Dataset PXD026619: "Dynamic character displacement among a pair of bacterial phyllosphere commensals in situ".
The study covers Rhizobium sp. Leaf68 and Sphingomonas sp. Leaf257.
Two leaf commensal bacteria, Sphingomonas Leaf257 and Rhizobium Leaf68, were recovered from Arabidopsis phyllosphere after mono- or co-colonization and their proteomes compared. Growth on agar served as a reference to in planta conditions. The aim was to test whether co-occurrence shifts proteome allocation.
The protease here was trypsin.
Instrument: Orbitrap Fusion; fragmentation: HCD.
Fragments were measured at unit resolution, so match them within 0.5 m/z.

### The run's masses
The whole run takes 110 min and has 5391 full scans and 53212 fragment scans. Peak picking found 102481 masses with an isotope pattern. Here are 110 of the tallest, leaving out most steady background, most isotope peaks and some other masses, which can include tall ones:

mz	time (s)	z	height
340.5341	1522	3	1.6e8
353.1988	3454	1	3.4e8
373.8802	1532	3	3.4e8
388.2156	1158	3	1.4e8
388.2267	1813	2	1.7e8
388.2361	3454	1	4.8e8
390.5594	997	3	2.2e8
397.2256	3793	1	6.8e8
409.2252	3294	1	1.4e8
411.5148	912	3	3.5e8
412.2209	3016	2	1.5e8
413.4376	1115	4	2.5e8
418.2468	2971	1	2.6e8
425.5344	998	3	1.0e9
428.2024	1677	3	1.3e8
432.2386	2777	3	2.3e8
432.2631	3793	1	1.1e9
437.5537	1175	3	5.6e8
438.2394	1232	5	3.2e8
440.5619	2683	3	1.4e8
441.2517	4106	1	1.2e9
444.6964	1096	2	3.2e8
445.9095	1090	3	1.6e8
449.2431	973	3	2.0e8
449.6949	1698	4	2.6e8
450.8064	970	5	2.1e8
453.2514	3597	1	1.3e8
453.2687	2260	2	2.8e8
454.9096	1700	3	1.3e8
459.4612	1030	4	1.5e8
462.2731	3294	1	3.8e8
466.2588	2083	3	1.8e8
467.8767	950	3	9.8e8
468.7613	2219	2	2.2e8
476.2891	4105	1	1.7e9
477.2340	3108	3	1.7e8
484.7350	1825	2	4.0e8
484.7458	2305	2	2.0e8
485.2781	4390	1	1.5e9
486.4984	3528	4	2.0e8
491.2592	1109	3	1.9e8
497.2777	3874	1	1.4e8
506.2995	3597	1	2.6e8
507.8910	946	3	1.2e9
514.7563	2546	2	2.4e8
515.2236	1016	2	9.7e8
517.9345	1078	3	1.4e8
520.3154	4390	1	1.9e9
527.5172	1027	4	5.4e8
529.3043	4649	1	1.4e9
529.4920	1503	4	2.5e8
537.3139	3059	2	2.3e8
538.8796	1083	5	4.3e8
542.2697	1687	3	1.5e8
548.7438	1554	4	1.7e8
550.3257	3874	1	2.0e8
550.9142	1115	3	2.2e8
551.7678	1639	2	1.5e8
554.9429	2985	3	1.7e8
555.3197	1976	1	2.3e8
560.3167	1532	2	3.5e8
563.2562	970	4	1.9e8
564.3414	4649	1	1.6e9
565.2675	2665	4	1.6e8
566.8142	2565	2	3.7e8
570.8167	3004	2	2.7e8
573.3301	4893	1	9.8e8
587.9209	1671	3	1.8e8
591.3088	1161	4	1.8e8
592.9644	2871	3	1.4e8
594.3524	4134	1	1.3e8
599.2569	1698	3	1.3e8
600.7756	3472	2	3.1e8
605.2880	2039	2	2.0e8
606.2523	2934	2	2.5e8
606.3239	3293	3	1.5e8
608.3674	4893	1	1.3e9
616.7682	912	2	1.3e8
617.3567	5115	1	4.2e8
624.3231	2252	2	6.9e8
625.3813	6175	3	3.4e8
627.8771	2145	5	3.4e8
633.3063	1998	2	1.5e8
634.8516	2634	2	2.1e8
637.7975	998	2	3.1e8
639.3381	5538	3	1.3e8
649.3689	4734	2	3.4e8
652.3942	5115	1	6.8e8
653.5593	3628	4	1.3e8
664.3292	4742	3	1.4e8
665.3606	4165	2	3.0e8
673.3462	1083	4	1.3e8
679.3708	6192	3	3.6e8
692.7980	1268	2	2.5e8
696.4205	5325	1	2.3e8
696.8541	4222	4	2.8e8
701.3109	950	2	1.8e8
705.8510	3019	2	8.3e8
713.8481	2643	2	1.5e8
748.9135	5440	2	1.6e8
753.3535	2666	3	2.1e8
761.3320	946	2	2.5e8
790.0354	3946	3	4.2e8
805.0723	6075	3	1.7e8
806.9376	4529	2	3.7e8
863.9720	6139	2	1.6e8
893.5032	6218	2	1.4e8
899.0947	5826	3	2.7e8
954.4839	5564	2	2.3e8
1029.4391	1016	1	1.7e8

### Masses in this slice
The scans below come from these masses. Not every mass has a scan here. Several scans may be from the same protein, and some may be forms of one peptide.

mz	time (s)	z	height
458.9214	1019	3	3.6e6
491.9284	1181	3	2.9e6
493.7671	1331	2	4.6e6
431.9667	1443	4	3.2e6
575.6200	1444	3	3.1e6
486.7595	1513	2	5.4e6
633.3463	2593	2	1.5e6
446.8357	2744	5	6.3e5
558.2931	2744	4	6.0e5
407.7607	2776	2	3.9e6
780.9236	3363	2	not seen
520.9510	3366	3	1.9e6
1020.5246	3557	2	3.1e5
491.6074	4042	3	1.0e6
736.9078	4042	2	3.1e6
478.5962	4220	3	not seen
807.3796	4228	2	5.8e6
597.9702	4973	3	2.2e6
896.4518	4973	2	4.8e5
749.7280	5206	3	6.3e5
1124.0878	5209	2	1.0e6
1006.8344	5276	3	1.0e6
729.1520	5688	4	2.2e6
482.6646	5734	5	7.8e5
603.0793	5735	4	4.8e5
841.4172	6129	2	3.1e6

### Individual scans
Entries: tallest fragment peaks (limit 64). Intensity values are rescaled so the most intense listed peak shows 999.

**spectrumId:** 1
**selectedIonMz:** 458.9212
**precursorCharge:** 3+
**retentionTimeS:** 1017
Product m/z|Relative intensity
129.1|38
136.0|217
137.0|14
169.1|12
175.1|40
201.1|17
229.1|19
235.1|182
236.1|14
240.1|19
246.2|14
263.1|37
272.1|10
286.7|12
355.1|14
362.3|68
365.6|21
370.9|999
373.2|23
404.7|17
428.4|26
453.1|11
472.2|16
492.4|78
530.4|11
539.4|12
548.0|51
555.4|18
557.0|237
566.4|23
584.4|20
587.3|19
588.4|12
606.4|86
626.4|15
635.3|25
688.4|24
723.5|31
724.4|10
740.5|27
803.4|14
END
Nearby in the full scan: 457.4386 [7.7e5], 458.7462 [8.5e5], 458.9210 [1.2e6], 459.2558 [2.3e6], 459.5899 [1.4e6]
Peak identities:
- y1, 175.1
- y6, 740.5
- y6^2, 370.9
- y7^2, 428.4
- y9^2, 557.0
- y10^2, 606.4
- b2, 263.1
- b5, 635.3
- y6-17, 723.5
- y9-18^2, 548.0
- a2, 235.1
- Imm-Y, 136.0
- y6-17 isotope, 724.4
Ranked matches:
  YVEKDPALQRR (confidence 0.99)
Protein: Chaperone protein ClpB (clpB, A0A147J981, Sphingomonas sanguinis)

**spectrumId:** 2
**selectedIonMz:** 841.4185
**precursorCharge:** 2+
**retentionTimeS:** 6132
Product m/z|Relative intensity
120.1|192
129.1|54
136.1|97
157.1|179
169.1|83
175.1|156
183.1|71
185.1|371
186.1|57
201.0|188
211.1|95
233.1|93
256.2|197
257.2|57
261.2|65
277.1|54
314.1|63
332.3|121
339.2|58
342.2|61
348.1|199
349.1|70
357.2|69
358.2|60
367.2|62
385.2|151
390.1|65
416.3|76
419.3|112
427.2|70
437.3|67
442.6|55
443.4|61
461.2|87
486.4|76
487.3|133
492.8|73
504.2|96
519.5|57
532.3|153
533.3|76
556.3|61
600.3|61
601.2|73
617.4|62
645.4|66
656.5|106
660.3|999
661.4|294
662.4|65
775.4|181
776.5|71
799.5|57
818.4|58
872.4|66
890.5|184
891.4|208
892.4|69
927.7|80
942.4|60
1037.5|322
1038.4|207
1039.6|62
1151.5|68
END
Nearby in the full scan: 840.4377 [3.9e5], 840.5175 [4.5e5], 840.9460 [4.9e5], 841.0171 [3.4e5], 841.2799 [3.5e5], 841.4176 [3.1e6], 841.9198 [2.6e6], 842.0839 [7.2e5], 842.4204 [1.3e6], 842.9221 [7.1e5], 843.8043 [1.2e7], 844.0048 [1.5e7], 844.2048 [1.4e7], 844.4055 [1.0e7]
Peak identities:
- y1, 175.1
- y6, 660.3
- y7, 775.4
- y8, 890.5
- y9, 1037.5
- b2, 185.1
- b3, 256.2
- b4, 385.2
- b5, 532.3
- b6, 645.4
- y8-18, 872.4
- b4-18, 367.2
- a4, 357.2
- a6, 617.4
- a2 or y1-18, 157.1
- Imm-F, 120.1
- y6 isotope, 661.4
- y7 isotope, 776.5
- y9 isotope, 1038.4
Ranked matches:
  ALAEFLFDDPSAMVR (confidence 0.99)
Protein: Chaperone protein ClpB (clpB, A0A147J981, Sphingomonas sanguinis)

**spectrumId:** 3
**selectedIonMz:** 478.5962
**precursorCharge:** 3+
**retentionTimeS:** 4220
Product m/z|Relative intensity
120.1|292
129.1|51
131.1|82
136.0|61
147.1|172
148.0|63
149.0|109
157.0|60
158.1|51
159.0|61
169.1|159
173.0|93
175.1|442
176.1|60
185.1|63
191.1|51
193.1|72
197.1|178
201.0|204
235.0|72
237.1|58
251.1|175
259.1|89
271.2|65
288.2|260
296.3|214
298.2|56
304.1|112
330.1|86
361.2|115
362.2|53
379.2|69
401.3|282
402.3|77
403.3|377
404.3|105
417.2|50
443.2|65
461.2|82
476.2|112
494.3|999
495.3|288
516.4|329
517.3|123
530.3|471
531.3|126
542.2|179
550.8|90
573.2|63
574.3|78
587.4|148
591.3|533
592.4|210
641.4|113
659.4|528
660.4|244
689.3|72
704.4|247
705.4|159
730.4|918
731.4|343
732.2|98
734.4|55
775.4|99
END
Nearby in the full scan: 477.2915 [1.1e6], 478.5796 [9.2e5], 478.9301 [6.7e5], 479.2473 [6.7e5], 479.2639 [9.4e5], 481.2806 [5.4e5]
Peak identities:
- y1, 175.1
- y2, 288.2
- y3, 401.3
- y4, 530.3
- y5, 659.4
- y6, 730.4
- b2, 251.1
- b3, 379.2
- b4, 494.3
- b5, 591.3
- b5^2, 296.3
- b6, 704.4
- b7, 775.4
- y2-17, 271.2
- b3-18, 361.2
- b4-18, 476.2
- y3 isotope, 402.3
- b4 isotope, 495.3
- y4 isotope, 531.3
- y5 isotope, 660.4
- y6 isotope, 731.4
Ranked matches:
  HLQDPLAEEILR (confidence 0.99)
Protein: Chaperone protein ClpB (clpB, A0A147J981, Sphingomonas sanguinis)

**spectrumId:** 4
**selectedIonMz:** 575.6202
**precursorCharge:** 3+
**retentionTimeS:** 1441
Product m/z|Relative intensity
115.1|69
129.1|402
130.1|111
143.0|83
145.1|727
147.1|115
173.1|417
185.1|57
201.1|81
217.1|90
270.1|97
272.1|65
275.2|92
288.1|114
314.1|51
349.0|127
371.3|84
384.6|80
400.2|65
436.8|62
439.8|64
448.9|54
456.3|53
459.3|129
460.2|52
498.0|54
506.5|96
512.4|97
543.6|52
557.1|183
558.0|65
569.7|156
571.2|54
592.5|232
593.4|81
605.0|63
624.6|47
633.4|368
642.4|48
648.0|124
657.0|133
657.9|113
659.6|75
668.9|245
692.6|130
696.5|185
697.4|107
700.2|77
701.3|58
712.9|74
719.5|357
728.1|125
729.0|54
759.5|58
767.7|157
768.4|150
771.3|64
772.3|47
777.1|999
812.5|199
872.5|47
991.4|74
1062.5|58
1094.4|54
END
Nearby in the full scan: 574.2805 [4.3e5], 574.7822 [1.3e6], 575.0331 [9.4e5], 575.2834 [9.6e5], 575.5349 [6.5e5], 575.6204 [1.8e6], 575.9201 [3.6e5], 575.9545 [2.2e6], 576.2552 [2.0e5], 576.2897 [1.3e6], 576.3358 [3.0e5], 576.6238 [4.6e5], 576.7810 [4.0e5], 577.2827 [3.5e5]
Peak identities:
- y1, 147.1
- y2, 275.2
- y4, 459.3
- y10^2, 605.0
- y11^2, 633.4
- y12^2, 668.9
- y13^2, 719.5
- y14^2, 777.1
- y15^2, 812.5
- b2, 173.1
- b3, 288.1
- y1-18, 129.1
- b3-18, 270.1
- a2, 145.1
- y3-17 or b4-18, 371.3
Ranked matches:
  TADTAGAEDRYDALKK (confidence 0.99)
Protein: Chaperone protein ClpB (clpB, A0A147J981, Sphingomonas sanguinis)

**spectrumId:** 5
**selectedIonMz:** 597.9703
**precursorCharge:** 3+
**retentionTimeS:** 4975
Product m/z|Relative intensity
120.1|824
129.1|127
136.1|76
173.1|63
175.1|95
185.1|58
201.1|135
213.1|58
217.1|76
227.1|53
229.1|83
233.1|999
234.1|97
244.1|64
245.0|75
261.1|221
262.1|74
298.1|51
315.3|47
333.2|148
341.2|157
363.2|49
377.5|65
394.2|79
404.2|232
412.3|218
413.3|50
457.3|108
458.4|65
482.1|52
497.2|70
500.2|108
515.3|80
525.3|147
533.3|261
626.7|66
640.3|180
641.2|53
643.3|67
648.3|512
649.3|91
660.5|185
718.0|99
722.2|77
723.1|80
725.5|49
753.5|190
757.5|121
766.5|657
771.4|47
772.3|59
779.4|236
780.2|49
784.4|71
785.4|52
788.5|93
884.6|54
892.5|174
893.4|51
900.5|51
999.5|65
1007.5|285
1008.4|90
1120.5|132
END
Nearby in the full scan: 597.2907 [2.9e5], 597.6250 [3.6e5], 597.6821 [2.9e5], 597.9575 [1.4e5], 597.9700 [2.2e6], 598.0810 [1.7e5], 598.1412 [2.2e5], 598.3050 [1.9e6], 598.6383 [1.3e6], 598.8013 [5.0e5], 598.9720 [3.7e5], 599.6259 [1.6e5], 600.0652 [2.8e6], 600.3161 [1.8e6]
Peak identities:
- y1, 175.1
- y3, 333.2
- y4, 404.2
- y5, 533.3
- y6, 648.3
- y7, 779.4
- y8, 892.5
- y9, 1007.5
- y10, 1120.5
- y12^2, 660.5
- y13^2, 718.0
- y14^2, 766.5
- b2, 261.1
- b8, 900.5
- y5-18, 515.3
- b3-17, 341.2
- a2, 233.1
- Imm-F, 120.1
- y6 isotope, 649.3
- y7 isotope, 780.2
- y8 isotope, 893.4
- y9 isotope, 1008.4
Ranked matches:
  FLPDKAIDLMDEAASR (confidence 0.99)
Protein: Chaperone protein ClpB (clpB, A0A147J981, Sphingomonas sanguinis)

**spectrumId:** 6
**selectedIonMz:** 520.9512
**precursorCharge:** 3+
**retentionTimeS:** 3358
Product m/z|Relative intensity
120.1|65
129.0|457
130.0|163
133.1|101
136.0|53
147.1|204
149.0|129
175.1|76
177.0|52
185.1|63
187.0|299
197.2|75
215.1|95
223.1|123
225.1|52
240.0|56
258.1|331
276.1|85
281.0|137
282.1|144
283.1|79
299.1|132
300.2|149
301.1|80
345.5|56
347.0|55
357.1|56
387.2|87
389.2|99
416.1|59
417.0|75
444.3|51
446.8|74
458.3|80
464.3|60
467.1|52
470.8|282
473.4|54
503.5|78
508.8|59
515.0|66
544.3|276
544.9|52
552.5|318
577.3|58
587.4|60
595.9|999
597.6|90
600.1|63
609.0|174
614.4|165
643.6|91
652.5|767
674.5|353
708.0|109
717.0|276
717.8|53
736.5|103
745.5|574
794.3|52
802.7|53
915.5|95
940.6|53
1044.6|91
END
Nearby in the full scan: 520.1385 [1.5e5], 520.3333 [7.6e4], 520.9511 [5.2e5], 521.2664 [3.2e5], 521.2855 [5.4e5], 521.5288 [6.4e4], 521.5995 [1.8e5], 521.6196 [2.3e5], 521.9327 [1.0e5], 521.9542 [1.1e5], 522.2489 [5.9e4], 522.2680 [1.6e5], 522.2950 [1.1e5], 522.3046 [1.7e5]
Peak identities:
- y1, 147.1
- y2, 276.1
- y3, 389.2
- y5, 614.4
- y8, 940.6
- y8^2, 470.8
- y9^2, 552.5
- y10^2, 595.9
- y11^2, 652.5
- y12^2, 717.0
- y13^2, 745.5
- b2, 129.0
- b3, 258.1
- b5, 458.3
- b10, 1044.6
- y13-18^2, 736.5
- b3-18, 240.0
- b12^2 or y11-18^2, 643.6
- b13^2 or y12-18^2, 708.0
- Imm-Y, 136.0
Ranked matches:
  AGELSYGRIPQLEK (confidence 0.99)
Protein: Chaperone protein ClpB (clpB, A0A147J981, Sphingomonas sanguinis)

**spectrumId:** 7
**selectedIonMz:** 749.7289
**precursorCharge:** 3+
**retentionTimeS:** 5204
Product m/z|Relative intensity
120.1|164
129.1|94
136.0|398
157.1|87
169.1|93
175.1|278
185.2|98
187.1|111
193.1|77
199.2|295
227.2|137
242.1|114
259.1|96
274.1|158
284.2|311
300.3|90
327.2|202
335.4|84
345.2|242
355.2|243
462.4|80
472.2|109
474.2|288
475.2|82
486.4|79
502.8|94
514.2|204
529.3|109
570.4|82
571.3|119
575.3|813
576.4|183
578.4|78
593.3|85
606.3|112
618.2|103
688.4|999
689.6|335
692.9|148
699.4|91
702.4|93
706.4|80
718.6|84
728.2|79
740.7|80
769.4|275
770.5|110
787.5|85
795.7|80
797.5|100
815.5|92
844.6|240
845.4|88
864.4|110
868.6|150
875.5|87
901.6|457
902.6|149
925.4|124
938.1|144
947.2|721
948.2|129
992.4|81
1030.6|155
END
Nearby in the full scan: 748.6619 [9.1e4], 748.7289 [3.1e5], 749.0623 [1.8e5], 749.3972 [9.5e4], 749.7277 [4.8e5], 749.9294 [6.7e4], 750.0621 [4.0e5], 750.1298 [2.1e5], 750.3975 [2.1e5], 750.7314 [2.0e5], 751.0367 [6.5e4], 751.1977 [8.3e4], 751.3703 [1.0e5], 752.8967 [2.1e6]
Peak identities:
- y1, 175.1
- y2, 274.1
- y3, 345.2
- y4, 474.2
- y5, 575.3
- y6, 688.4
- y7, 787.5
- y8, 844.6
- y9, 901.6
- y10, 1030.6
- y18^2, 947.2
- b2, 227.2
- b3, 284.2
- b4, 355.2
- b8, 769.4
- b9, 868.6
- b10, 925.4
- b14^2, 702.4
- y1-18, 157.1
- a2, 199.2
- a7, 578.4
- Imm-Y, 136.0
- y4 isotope, 475.2
- y5 isotope, 576.4
- y6 isotope, 689.6
- y8 isotope, 845.4
- y9 isotope, 902.6
Ranked matches:
  LIGAPPGYVGYEEGGVLTEAVR (confidence 0.99)
Protein: Chaperone protein ClpB (clpB, A0A147J981, Sphingomonas sanguinis)

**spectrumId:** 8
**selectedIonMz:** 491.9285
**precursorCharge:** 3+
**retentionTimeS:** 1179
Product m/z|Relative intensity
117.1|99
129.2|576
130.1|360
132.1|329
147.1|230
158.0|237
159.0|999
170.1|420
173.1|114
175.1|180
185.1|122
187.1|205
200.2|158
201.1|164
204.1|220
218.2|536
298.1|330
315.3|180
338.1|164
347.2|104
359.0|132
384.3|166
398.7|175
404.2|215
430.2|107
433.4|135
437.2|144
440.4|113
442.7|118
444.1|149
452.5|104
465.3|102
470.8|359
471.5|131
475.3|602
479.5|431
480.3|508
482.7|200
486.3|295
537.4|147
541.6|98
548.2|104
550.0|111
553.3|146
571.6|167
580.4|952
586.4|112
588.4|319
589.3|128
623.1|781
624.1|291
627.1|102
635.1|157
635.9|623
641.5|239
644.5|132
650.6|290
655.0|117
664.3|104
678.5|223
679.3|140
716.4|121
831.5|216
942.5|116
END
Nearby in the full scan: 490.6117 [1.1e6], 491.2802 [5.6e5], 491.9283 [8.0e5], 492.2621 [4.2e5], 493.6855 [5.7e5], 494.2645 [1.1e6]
Peak identities:
- y1, 147.1
- y2, 218.2
- y3, 347.2
- y4, 404.2
- y5, 475.3
- y6, 588.4
- y7, 716.4
- y7^2, 359.0
- y8, 831.5
- y9^2, 480.3
- y11^2, 580.4
- y12^2, 644.5
- b2, 315.3
- b7^2, 444.1
- b12^2, 664.3
- y1-18, 129.2
- y2-18, 200.2
- y9-17, 942.5
- b2-17, 298.1
- Imm-W, 159.0
- y6 isotope, 589.3
Ranked matches:
  WQAEKDKIAGEAK (confidence 0.99)
Protein: Chaperone protein ClpB (clpB, A0A147J981, Sphingomonas sanguinis)

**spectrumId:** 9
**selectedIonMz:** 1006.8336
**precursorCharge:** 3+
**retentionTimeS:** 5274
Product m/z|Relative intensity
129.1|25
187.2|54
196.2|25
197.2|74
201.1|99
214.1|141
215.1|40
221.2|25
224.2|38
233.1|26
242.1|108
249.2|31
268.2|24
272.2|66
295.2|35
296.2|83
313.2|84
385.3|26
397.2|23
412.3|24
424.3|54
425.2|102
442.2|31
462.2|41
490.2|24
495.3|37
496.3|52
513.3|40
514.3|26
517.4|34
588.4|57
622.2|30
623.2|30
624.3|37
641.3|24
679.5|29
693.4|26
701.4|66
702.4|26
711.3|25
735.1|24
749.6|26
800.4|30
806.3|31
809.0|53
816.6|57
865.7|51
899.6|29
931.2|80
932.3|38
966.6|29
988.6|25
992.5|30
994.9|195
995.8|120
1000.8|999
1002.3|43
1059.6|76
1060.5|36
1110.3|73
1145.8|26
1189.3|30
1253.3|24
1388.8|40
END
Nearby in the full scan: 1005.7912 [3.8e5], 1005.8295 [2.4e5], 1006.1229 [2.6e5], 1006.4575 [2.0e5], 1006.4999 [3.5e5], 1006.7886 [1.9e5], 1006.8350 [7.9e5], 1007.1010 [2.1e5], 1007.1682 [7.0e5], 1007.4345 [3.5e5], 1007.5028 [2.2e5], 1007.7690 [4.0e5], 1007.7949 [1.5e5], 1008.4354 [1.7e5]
Peak identities:
- y5, 517.4
- y6, 588.4
- y8, 816.6
- y15^2, 809.0
- y16^2, 865.7
- y18^2, 966.6
- y19^2, 994.9
- y20^2, 1059.6
- y21^2, 1110.3
- y22^2, 1145.8
- y23^2, 1189.3
- y24^2, 1253.3
- y27^2, 1388.8
- b2, 242.1
- b3, 313.2
- b5, 513.3
- b6, 641.3
- b2-18, 224.2
- b3-17, 296.2
- b4-18, 424.3
- b4-17, 425.2
- b5-18, 495.3
- b5-17, 496.3
- b6-18, 623.2
- b6-17, 624.3
- b7-17, 711.3
- a2, 214.1
- y17^2 or y9, 931.2
- parent-18^3, 1000.8
Ranked matches:
  QLAEAQSATEGAMLREEVTADDIAGVVSR isolated at M+1 (confidence 0.99)
Protein: Chaperone protein ClpB (clpB, A0A147J981, Sphingomonas sanguinis)

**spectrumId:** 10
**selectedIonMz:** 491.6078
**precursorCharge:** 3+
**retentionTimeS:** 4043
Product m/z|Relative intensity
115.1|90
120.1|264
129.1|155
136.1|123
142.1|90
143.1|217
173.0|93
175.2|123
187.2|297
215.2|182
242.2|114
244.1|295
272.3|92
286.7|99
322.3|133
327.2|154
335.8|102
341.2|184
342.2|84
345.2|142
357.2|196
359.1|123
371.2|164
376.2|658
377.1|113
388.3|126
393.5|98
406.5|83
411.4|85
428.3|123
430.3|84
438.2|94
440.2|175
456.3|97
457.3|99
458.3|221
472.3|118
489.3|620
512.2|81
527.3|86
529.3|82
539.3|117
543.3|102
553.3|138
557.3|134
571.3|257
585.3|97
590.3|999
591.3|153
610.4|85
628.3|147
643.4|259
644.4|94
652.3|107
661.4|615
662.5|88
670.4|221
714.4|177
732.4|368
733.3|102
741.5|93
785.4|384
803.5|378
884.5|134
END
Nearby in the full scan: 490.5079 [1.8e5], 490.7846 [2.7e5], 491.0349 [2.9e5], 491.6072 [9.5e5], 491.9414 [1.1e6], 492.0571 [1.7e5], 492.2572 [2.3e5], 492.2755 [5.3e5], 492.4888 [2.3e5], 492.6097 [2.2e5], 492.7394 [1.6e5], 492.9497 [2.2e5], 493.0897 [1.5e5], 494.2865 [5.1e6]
Peak identities:
- y1, 175.2
- y3, 376.2
- y4, 489.3
- y5, 590.3
- y6, 661.4
- y7, 732.4
- y8, 803.5
- b2, 215.2
- b5, 458.3
- b6, 571.3
- b7, 670.4
- b7^2, 335.8
- b8, 741.5
- b8^2, 371.2
- y4-17, 472.3
- y6-18, 643.4
- b6-18, 553.3
- b7-18, 652.3
- a2, 187.2
- a5, 430.3
- y3 isotope, 377.1
- y5 isotope, 591.3
- y6 isotope, 662.5
- y7 isotope, 733.3
Ranked matches:
  ITDGALVAAATLSNR (confidence 0.99)
Protein: Chaperone protein ClpB (clpB, A0A147J981, Sphingomonas sanguinis)

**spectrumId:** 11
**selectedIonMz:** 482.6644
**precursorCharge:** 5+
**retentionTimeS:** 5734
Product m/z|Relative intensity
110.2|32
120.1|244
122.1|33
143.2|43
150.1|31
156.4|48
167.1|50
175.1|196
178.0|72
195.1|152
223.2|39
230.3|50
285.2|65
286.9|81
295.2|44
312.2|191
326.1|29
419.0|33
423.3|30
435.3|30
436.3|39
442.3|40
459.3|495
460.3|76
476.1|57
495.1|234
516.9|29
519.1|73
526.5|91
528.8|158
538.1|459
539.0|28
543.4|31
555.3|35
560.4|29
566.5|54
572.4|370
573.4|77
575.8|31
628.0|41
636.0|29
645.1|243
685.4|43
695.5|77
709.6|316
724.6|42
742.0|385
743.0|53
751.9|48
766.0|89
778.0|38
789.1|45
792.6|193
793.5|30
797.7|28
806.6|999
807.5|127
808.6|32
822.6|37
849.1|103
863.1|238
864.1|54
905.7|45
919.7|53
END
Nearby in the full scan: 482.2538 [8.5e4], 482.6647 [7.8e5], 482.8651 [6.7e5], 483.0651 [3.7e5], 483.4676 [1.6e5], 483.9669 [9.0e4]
Peak identities:
- y1, 175.1
- y2, 312.2
- y3, 459.3
- y4, 572.4
- y4^2, 286.9
- y5, 685.4
- b2, 195.1
- b7^2, 436.3
- b10^2, 628.0
- b12^2, 742.0
- b12^3, 495.1
- b13^2, 806.6
- b13^3, 538.1
- b14^2, 863.1
- b15^2, 919.7
- y2-17, 295.2
- y3-17, 442.3
- y4-17, 555.3
- a2, 167.1
- Imm-H, 110.2
- Imm-F, 120.1
- y3 isotope, 460.3
- y4 isotope, 573.4
Ranked matches:
  GHFRPEFLNRLDEIILFHR (confidence 0.70)
  GHFRPEFLNRIDEIILFHR (confidence 0.25)
Mass alone cannot separate the I and L versions.
Protein: Chaperone protein ClpB (clpB, A0A147J981, Sphingomonas sanguinis)

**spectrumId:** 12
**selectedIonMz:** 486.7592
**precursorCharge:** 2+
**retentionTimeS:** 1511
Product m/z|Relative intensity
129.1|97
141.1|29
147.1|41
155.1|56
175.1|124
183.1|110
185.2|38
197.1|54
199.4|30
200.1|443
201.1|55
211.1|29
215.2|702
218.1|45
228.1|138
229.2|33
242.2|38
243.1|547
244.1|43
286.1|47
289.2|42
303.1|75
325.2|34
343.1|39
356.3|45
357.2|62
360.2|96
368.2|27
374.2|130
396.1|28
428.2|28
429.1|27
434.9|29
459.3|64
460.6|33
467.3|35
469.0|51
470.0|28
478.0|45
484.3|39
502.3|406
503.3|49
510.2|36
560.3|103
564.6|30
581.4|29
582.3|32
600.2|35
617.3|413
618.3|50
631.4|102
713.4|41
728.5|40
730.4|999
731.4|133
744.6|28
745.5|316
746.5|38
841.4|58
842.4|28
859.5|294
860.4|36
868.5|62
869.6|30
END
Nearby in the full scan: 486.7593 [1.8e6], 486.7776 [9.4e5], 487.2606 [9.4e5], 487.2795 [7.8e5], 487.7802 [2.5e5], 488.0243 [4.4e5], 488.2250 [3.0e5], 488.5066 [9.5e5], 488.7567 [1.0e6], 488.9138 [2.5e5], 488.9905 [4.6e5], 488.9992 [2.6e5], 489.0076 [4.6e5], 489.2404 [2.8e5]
Peak identities:
- y1, 175.1
- y2, 303.1
- y3, 374.2
- y4, 502.3
- y5, 617.3
- y6, 730.4
- y7, 859.5
- b2, 243.1
- b3, 356.3
- y2-17, 286.1
- y4-18, 484.3
- y6-17, 713.4
- y7-18, 841.4
- b5-18, 581.4
- b5-17, 582.3
- a2, 215.2
- y4 isotope, 503.3
- y5 isotope, 618.3
- y6 isotope, 731.4
- y7 isotope, 860.4
Ranked matches:
  IELDQAQR (confidence 0.99)
Protein: Chaperone protein ClpB (clpB, A0A147J981, Sphingomonas sanguinis)

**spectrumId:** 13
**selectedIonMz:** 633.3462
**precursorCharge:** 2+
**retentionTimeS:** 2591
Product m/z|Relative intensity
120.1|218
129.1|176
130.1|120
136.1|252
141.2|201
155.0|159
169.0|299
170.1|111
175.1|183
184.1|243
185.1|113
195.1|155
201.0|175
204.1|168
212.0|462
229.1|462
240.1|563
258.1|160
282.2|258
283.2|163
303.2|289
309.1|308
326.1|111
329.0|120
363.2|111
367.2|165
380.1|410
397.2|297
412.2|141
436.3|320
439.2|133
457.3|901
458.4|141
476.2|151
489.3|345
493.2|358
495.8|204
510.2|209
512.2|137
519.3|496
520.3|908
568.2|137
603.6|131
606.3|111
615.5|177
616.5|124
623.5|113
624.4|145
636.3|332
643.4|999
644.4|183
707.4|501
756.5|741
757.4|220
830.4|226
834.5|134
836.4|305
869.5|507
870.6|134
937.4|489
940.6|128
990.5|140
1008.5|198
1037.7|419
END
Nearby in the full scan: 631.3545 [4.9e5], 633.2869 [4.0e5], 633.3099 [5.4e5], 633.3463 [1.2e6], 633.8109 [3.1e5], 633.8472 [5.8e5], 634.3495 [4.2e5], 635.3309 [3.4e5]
Peak identities:
- y2, 204.1
- y3, 303.2
- y5, 457.3
- y7, 643.4
- y8, 756.5
- y9, 869.5
- y10, 940.6
- y11, 1037.7
- y11^2, 519.3
- b2, 229.1
- b3, 326.1
- b4, 397.2
- b5, 510.2
- y1-18, 129.1
- y5-18, 439.2
- b2-17, 212.0
- b3-17, 309.1
- b4-17, 380.1
- b5-17, 493.2
- b6-17, 606.3
- a2, 201.0
- parent-18^2, 624.4
- y5 isotope, 458.4
- y7 isotope, 644.4
- y8 isotope, 757.4
- y9 isotope, 870.6
Ranked matches:
  NNPALIGEPGVGK (confidence 0.99)
Protein: Chaperone protein ClpB (clpB, A0A147J981, Sphingomonas sanguinis)

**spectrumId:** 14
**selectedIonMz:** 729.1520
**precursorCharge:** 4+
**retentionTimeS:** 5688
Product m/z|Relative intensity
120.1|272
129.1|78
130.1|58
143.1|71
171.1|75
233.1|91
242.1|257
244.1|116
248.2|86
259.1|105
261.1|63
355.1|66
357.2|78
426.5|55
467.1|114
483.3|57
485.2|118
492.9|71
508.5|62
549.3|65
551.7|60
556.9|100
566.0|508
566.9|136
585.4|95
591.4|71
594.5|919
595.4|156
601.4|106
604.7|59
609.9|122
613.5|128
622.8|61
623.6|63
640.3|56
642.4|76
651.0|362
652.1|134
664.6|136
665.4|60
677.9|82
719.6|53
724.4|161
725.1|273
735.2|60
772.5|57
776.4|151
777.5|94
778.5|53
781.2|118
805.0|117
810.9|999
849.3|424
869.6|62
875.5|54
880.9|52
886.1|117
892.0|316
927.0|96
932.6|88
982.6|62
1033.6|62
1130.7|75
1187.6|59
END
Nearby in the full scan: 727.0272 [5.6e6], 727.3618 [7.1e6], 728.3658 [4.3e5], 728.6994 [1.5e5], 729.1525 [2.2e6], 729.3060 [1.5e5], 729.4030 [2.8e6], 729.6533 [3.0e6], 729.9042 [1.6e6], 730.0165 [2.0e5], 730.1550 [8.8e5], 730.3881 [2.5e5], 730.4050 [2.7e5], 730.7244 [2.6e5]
Peak identities:
- y2, 248.2
- y5, 591.4
- y6, 719.6
- y7, 776.4
- y8, 875.5
- y9, 932.6
- y10, 1033.6
- y11, 1130.7
- y11^2, 566.0
- y12, 1187.6
- y12^2, 594.5
- y13^2, 651.0
- y14^2, 724.4
- y15^2, 781.2
- y18^2, 927.0
- y23^3, 810.9
- b3, 242.1
- b5, 485.2
- y9^2 or b5-18, 467.1
- Imm-F, 120.1
- y7 isotope, 777.5
Ranked matches:
  AGLQDPNRPLGSFLFLGPTGVGKTELTK (confidence 0.70)
  AGLQDPNRPIGSFIFLGPTGVGKTELTK (confidence 0.25)
Mass alone cannot separate the I and L versions.
Protein: Chaperone protein ClpB (clpB, A0A147J981, Sphingomonas sanguinis)

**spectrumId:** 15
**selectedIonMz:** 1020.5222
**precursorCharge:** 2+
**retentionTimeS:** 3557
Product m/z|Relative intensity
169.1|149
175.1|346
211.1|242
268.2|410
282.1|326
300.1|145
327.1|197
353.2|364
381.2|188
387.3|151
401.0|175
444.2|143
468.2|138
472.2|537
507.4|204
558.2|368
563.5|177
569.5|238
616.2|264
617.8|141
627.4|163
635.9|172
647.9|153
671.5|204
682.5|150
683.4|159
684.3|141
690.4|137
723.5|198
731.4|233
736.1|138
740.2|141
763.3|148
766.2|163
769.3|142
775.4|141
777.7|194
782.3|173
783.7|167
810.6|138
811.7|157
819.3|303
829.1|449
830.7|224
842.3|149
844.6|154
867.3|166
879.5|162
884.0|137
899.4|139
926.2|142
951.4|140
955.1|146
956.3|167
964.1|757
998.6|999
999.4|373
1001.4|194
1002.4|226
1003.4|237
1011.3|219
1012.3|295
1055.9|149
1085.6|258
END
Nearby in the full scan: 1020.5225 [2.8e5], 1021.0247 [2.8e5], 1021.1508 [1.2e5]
Peak identities:
- y1, 175.1
- y3, 387.3
- y5, 616.2
- y6, 731.4
- y7, 844.6
- y9, 998.6
- y10, 1085.6
- y20^2, 964.1
- b2, 211.1
- b3, 282.1
- b4, 381.2
- b5, 468.2
- b9, 740.2
- b6-18, 507.4
- a4, 353.2
- y9 isotope, 999.4
Ranked matches:
  IPAVSGSGAQSSPGLDNDLVR (confidence 0.99)
Protein: Chaperone protein ClpB (clpB, A0A147J981, Sphingomonas sanguinis)

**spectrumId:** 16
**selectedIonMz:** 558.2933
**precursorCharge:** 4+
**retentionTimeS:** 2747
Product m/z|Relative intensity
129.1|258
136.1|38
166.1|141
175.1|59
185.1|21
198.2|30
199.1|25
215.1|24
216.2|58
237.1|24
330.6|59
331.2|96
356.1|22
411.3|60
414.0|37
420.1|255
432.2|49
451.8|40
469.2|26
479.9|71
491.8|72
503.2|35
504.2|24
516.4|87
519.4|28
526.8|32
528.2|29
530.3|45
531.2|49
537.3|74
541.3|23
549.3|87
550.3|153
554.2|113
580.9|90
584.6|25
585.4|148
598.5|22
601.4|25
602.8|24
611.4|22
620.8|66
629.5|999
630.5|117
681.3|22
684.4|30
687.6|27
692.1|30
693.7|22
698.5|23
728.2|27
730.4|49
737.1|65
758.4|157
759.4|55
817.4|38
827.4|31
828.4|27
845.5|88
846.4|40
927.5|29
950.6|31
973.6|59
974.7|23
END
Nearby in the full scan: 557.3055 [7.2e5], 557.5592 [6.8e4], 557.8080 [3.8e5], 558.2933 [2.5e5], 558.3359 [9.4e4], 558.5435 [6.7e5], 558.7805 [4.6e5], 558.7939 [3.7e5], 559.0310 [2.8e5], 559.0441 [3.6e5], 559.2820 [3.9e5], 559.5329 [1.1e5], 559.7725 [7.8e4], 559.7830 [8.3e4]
Peak identities:
- y1, 175.1
- y2, 331.2
- y2^2, 166.1
- y8^2, 516.4
- y9^2, 580.9
- y10^2, 629.5
- y10^3, 420.1
- y12^2, 737.1
- b4, 530.3
- b6, 758.4
- b7, 845.5
- b8, 973.6
- b16^2, 950.6
- parent-18^4, 554.2
- b6 isotope, 759.4
- b7 isotope, 846.4
- b8 isotope, 974.7
Ranked matches:
  IRMEVESKPEEIETLDRR (confidence 0.99)
Protein: Chaperone protein ClpB (clpB, A0A147J981, Sphingomonas sanguinis)

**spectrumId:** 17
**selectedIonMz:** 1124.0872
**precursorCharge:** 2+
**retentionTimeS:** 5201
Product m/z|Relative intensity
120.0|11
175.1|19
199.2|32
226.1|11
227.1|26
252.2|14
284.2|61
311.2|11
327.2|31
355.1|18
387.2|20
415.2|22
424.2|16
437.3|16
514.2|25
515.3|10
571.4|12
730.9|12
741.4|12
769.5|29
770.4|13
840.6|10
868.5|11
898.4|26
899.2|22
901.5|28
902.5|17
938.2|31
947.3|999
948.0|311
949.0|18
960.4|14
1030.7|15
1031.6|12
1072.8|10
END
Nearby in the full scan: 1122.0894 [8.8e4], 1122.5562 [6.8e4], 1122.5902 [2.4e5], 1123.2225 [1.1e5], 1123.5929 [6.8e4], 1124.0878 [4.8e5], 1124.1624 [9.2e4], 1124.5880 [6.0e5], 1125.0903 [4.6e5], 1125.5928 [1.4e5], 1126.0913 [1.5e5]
The same neutral mass as scan 7, at another charge and at about the same time. Recurring here: that scan's b2, b3, y9 and y18^2.
Peak identities:
- y9, 901.5
- y17^2, 898.4
- y18^2, 947.3
- b2, 227.1
- b3, 284.2
- y18-18^2, 938.2
- a2, 199.2
- y9 isotope, 902.5
Ranked matches:
  LIGAPPGYVGYEEGGVLTEAVR (confidence 0.90)
Protein: Chaperone protein ClpB (clpB, A0A147J981, Sphingomonas sanguinis)

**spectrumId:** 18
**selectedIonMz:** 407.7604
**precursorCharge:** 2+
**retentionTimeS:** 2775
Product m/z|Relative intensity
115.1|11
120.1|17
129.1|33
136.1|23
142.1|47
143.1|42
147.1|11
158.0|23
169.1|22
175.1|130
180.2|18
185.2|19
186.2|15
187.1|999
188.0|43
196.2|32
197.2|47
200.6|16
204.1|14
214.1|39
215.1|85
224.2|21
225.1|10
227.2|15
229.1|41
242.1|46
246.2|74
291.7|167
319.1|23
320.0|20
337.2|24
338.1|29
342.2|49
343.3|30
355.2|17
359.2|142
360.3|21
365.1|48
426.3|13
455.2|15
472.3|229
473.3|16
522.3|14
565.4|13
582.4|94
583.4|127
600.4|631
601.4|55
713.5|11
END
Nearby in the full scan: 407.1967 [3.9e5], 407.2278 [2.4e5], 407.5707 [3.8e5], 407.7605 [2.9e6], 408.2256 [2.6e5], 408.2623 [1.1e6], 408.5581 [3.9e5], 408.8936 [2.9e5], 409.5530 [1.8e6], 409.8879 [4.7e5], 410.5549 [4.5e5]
Peak identities:
- y1, 175.1
- y2, 246.2
- y3, 359.2
- y4, 472.3
- y5, 600.4
- b2, 215.1
- y1-17, 158.0
- y2-17, 229.1
- y3-17, 342.2
- y5-18, 582.4
- y5-17, 583.4
- b2-18, 197.2
- a2, 187.1
- y3 isotope, 360.3
- y4 isotope, 473.3
- y5 isotope, 601.4
Ranked matches:
  TIQILAR (confidence 0.99)
Protein: Chaperone protein ClpB (clpB, A0A147J981, Sphingomonas sanguinis)

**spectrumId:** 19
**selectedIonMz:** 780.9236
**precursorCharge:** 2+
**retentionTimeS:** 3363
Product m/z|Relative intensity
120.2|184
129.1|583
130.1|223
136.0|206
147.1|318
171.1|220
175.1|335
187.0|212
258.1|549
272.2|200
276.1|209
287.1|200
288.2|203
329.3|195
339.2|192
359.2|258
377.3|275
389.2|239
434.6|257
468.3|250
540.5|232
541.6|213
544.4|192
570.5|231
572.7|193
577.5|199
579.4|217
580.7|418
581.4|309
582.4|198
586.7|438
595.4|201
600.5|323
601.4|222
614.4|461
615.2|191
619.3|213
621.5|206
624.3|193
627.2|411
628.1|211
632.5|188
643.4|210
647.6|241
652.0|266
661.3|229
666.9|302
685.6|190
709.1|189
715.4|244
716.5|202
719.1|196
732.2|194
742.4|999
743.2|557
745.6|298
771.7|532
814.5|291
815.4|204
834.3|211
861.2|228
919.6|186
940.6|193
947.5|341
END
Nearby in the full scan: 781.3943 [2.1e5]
Same neutral mass as scan 6, in a different charge state and at about the same time. Recurring here: scan 6's b2, b3, y1, y2, y3, y5, y8 and y13^2.
Peak identities:
- y1, 147.1
- y2, 276.1
- y3, 389.2
- y5, 614.4
- y8, 940.6
- y13^2, 745.6
- b2, 129.1
- b3, 258.1
- b8, 834.3
- b9, 947.5
- b12^2 or y11-18^2, 643.4
- parent-18^2, 771.7
- Imm-Y, 136.0
- y5 isotope, 615.2
Ranked matches:
  AGELSYGRIPQLEK (confidence 0.95)
Protein: Chaperone protein ClpB (clpB, A0A147J981, Sphingomonas sanguinis)

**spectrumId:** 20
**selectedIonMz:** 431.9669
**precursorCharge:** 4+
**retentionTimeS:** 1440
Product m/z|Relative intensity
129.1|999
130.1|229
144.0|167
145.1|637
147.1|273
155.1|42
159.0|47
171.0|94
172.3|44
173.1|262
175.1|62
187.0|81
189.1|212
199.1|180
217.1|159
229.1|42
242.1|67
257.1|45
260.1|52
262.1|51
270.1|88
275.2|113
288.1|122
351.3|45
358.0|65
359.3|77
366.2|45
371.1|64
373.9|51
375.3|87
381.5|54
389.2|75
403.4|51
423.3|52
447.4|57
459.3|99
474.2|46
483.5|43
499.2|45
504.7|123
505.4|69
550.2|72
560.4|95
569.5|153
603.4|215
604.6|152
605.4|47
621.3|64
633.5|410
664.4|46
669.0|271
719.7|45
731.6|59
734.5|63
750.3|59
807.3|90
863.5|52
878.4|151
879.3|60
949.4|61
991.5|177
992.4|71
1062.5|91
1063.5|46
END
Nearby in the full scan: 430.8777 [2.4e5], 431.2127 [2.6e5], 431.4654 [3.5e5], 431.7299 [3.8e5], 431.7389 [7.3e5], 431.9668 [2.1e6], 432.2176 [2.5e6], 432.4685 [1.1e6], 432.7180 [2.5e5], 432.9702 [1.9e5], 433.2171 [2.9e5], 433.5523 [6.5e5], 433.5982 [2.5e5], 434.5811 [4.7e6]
Same neutral mass as scan 4, at another charge and at about the same time. The peaks in common include that scan's b2, b3, y1, y2, y4, y11^2 and y12^2.
Peak identities:
- y1, 147.1
- y2, 275.2
- y4, 459.3
- y7^2, 447.4
- y8^2, 504.7
- y9^2, 569.5
- y11^2, 633.5
- y12^2, 669.0
- b2, 173.1
- b3, 288.1
- b4, 389.2
- b8^2, 359.3
- y1-18, 129.1
- y2-18, 257.1
- y8-17, 991.5
- b2-18, 155.1
- b3-18, 270.1
- b4-18, 371.1
- b6-18, 499.2
- a2, 145.1
- a3, 260.1
- y8-17 isotope, 992.4
Ranked matches:
  TADTAGAEDRYDALKK (confidence 0.99)
Protein: Chaperone protein ClpB (clpB, A0A147J981, Sphingomonas sanguinis)

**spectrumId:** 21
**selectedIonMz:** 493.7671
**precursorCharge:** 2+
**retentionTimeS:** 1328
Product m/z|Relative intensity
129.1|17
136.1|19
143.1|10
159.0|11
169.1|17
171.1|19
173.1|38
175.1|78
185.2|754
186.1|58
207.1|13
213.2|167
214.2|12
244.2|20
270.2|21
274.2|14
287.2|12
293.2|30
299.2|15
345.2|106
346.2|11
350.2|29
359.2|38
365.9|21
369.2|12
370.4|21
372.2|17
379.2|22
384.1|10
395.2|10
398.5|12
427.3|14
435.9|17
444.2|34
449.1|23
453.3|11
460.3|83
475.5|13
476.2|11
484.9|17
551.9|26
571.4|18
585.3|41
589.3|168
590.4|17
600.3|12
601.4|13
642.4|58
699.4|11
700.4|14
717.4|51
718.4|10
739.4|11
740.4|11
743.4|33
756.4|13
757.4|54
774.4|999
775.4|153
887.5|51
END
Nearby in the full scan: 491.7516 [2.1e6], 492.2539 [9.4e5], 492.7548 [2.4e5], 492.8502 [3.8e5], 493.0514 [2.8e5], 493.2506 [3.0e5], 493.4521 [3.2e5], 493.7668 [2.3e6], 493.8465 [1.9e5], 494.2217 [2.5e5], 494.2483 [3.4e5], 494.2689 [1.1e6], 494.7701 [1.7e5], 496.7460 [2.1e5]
Peak identities:
- y1, 175.1
- y3, 345.2
- y4, 460.3
- y5, 589.3
- y6, 717.4
- y6^2, 359.2
- y7, 774.4
- y8, 887.5
- y8^2, 444.2
- b2, 213.2
- b3, 270.2
- b6, 642.4
- y6-18^2, 350.2
- y7-17, 757.4
- a2, 185.2
- y5 isotope, 590.4
- y6 isotope, 718.4
- y7 isotope, 775.4
Ranked matches:
  VIGQEDAVR (confidence 0.99)
Protein: Chaperone protein ClpB (clpB, A0A147J981, Sphingomonas sanguinis)

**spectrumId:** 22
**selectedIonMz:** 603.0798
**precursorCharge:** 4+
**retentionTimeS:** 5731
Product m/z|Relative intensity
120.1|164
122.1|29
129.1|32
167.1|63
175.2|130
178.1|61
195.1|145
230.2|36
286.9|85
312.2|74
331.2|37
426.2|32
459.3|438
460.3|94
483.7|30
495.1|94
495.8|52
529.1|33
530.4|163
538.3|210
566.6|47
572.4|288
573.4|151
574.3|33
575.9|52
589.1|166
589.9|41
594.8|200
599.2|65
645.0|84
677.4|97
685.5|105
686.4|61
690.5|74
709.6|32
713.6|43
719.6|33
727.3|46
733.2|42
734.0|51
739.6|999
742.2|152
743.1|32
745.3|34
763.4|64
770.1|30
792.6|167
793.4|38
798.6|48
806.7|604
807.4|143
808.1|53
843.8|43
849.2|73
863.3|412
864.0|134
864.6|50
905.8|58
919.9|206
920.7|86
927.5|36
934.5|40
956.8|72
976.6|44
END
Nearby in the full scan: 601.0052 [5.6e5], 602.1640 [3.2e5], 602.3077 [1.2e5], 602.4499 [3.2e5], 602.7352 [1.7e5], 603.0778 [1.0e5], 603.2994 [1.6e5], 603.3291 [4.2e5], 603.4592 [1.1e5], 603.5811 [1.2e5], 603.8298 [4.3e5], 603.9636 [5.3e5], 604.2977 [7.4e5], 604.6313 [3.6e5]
Peak identities:
- y1, 175.2
- y2, 312.2
- y3, 459.3
- y3^2, 230.2
- y4, 572.4
- y4^2, 286.9
- y5, 685.5
- y6, 798.6
- y7, 927.5
- y11^2, 713.6
- y12^2, 770.1
- y13^2, 843.8
- y17^3, 739.6
- b2, 195.1
- b12^2, 742.2
- b12^3, 495.1
- b13^2, 806.7
- b13^3, 538.3
- b14^2, 863.3
- b15^2, 919.9
- a2, 167.1
- Imm-F, 120.1
- y3 isotope, 460.3
- y5 isotope, 686.4
Ranked matches:
  GHFRPEFLNRLDEIILFHR (confidence 0.70)
  GHFRPEFLNRIDEIILFHR (confidence 0.25)
Mass alone cannot separate the I and L versions.
Protein: Chaperone protein ClpB (clpB, A0A147J981, Sphingomonas sanguinis)

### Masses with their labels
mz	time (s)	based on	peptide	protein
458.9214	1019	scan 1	YVEKDPALQRR	clpB
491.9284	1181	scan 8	WQAEKDKIAGEAK	clpB
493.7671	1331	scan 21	VIGQEDAVR	clpB
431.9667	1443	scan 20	TADTAGAEDRYDALKK	clpB
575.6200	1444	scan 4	TADTAGAEDRYDALKK	clpB
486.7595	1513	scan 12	IELDQAQR	clpB
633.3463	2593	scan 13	NNPALIGEPGVGK	clpB
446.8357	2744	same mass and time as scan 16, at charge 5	IRMEVESKPEEIETLDRR	clpB
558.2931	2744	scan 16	IRMEVESKPEEIETLDRR	clpB
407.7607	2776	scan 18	TIQILAR	clpB
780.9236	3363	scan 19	AGELSYGRIPQLEK	clpB
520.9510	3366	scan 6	AGELSYGRIPQLEK	clpB
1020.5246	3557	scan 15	IPAVSGSGAQSSPGLDNDLVR	clpB
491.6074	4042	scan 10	ITDGALVAAATLSNR	clpB
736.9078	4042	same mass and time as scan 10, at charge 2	ITDGALVAAATLSNR	clpB
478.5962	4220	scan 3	HLQDPLAEEILR	clpB
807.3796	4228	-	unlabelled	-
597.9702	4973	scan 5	FLPDKAIDLMDEAASR	clpB
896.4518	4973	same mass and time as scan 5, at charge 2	FLPDKAIDLMDEAASR	clpB
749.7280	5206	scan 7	LIGAPPGYVGYEEGGVLTEAVR	clpB
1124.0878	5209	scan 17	LIGAPPGYVGYEEGGVLTEAVR	clpB
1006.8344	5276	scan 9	QLAEAQSATEGAMLREEVTADDIAGVVSR isolated at M+1	clpB
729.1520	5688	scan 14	AGLQDPNRPLGSFLFLGPTGVGKTELTK (I or L uncertain)	clpB
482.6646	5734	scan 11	GHFRPEFLNRLDEIILFHR (I or L uncertain)	clpB
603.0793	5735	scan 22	GHFRPEFLNRLDEIILFHR (I or L uncertain)	clpB
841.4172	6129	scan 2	ALAEFLFDDPSAMVR	clpB

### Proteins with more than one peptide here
- Scans 1, 2, 3, 4, 5, 6, 7, 8, 9, 10, 11, 12, 13, 14, 15, 16, 17, 18, 19, 20, 21 and 22: 18 peptides of Chaperone protein ClpB (clpB, A0A147J981, Sphingomonas sanguinis). These scans cover residues 71-91, 151-166, 193-199, 203-215, 325-335, 368-382, 388-421, 465-477, 487-494, 501-543, 571-579, 590-632, 647-668, 748-766 and 825-836 of its 859 residues.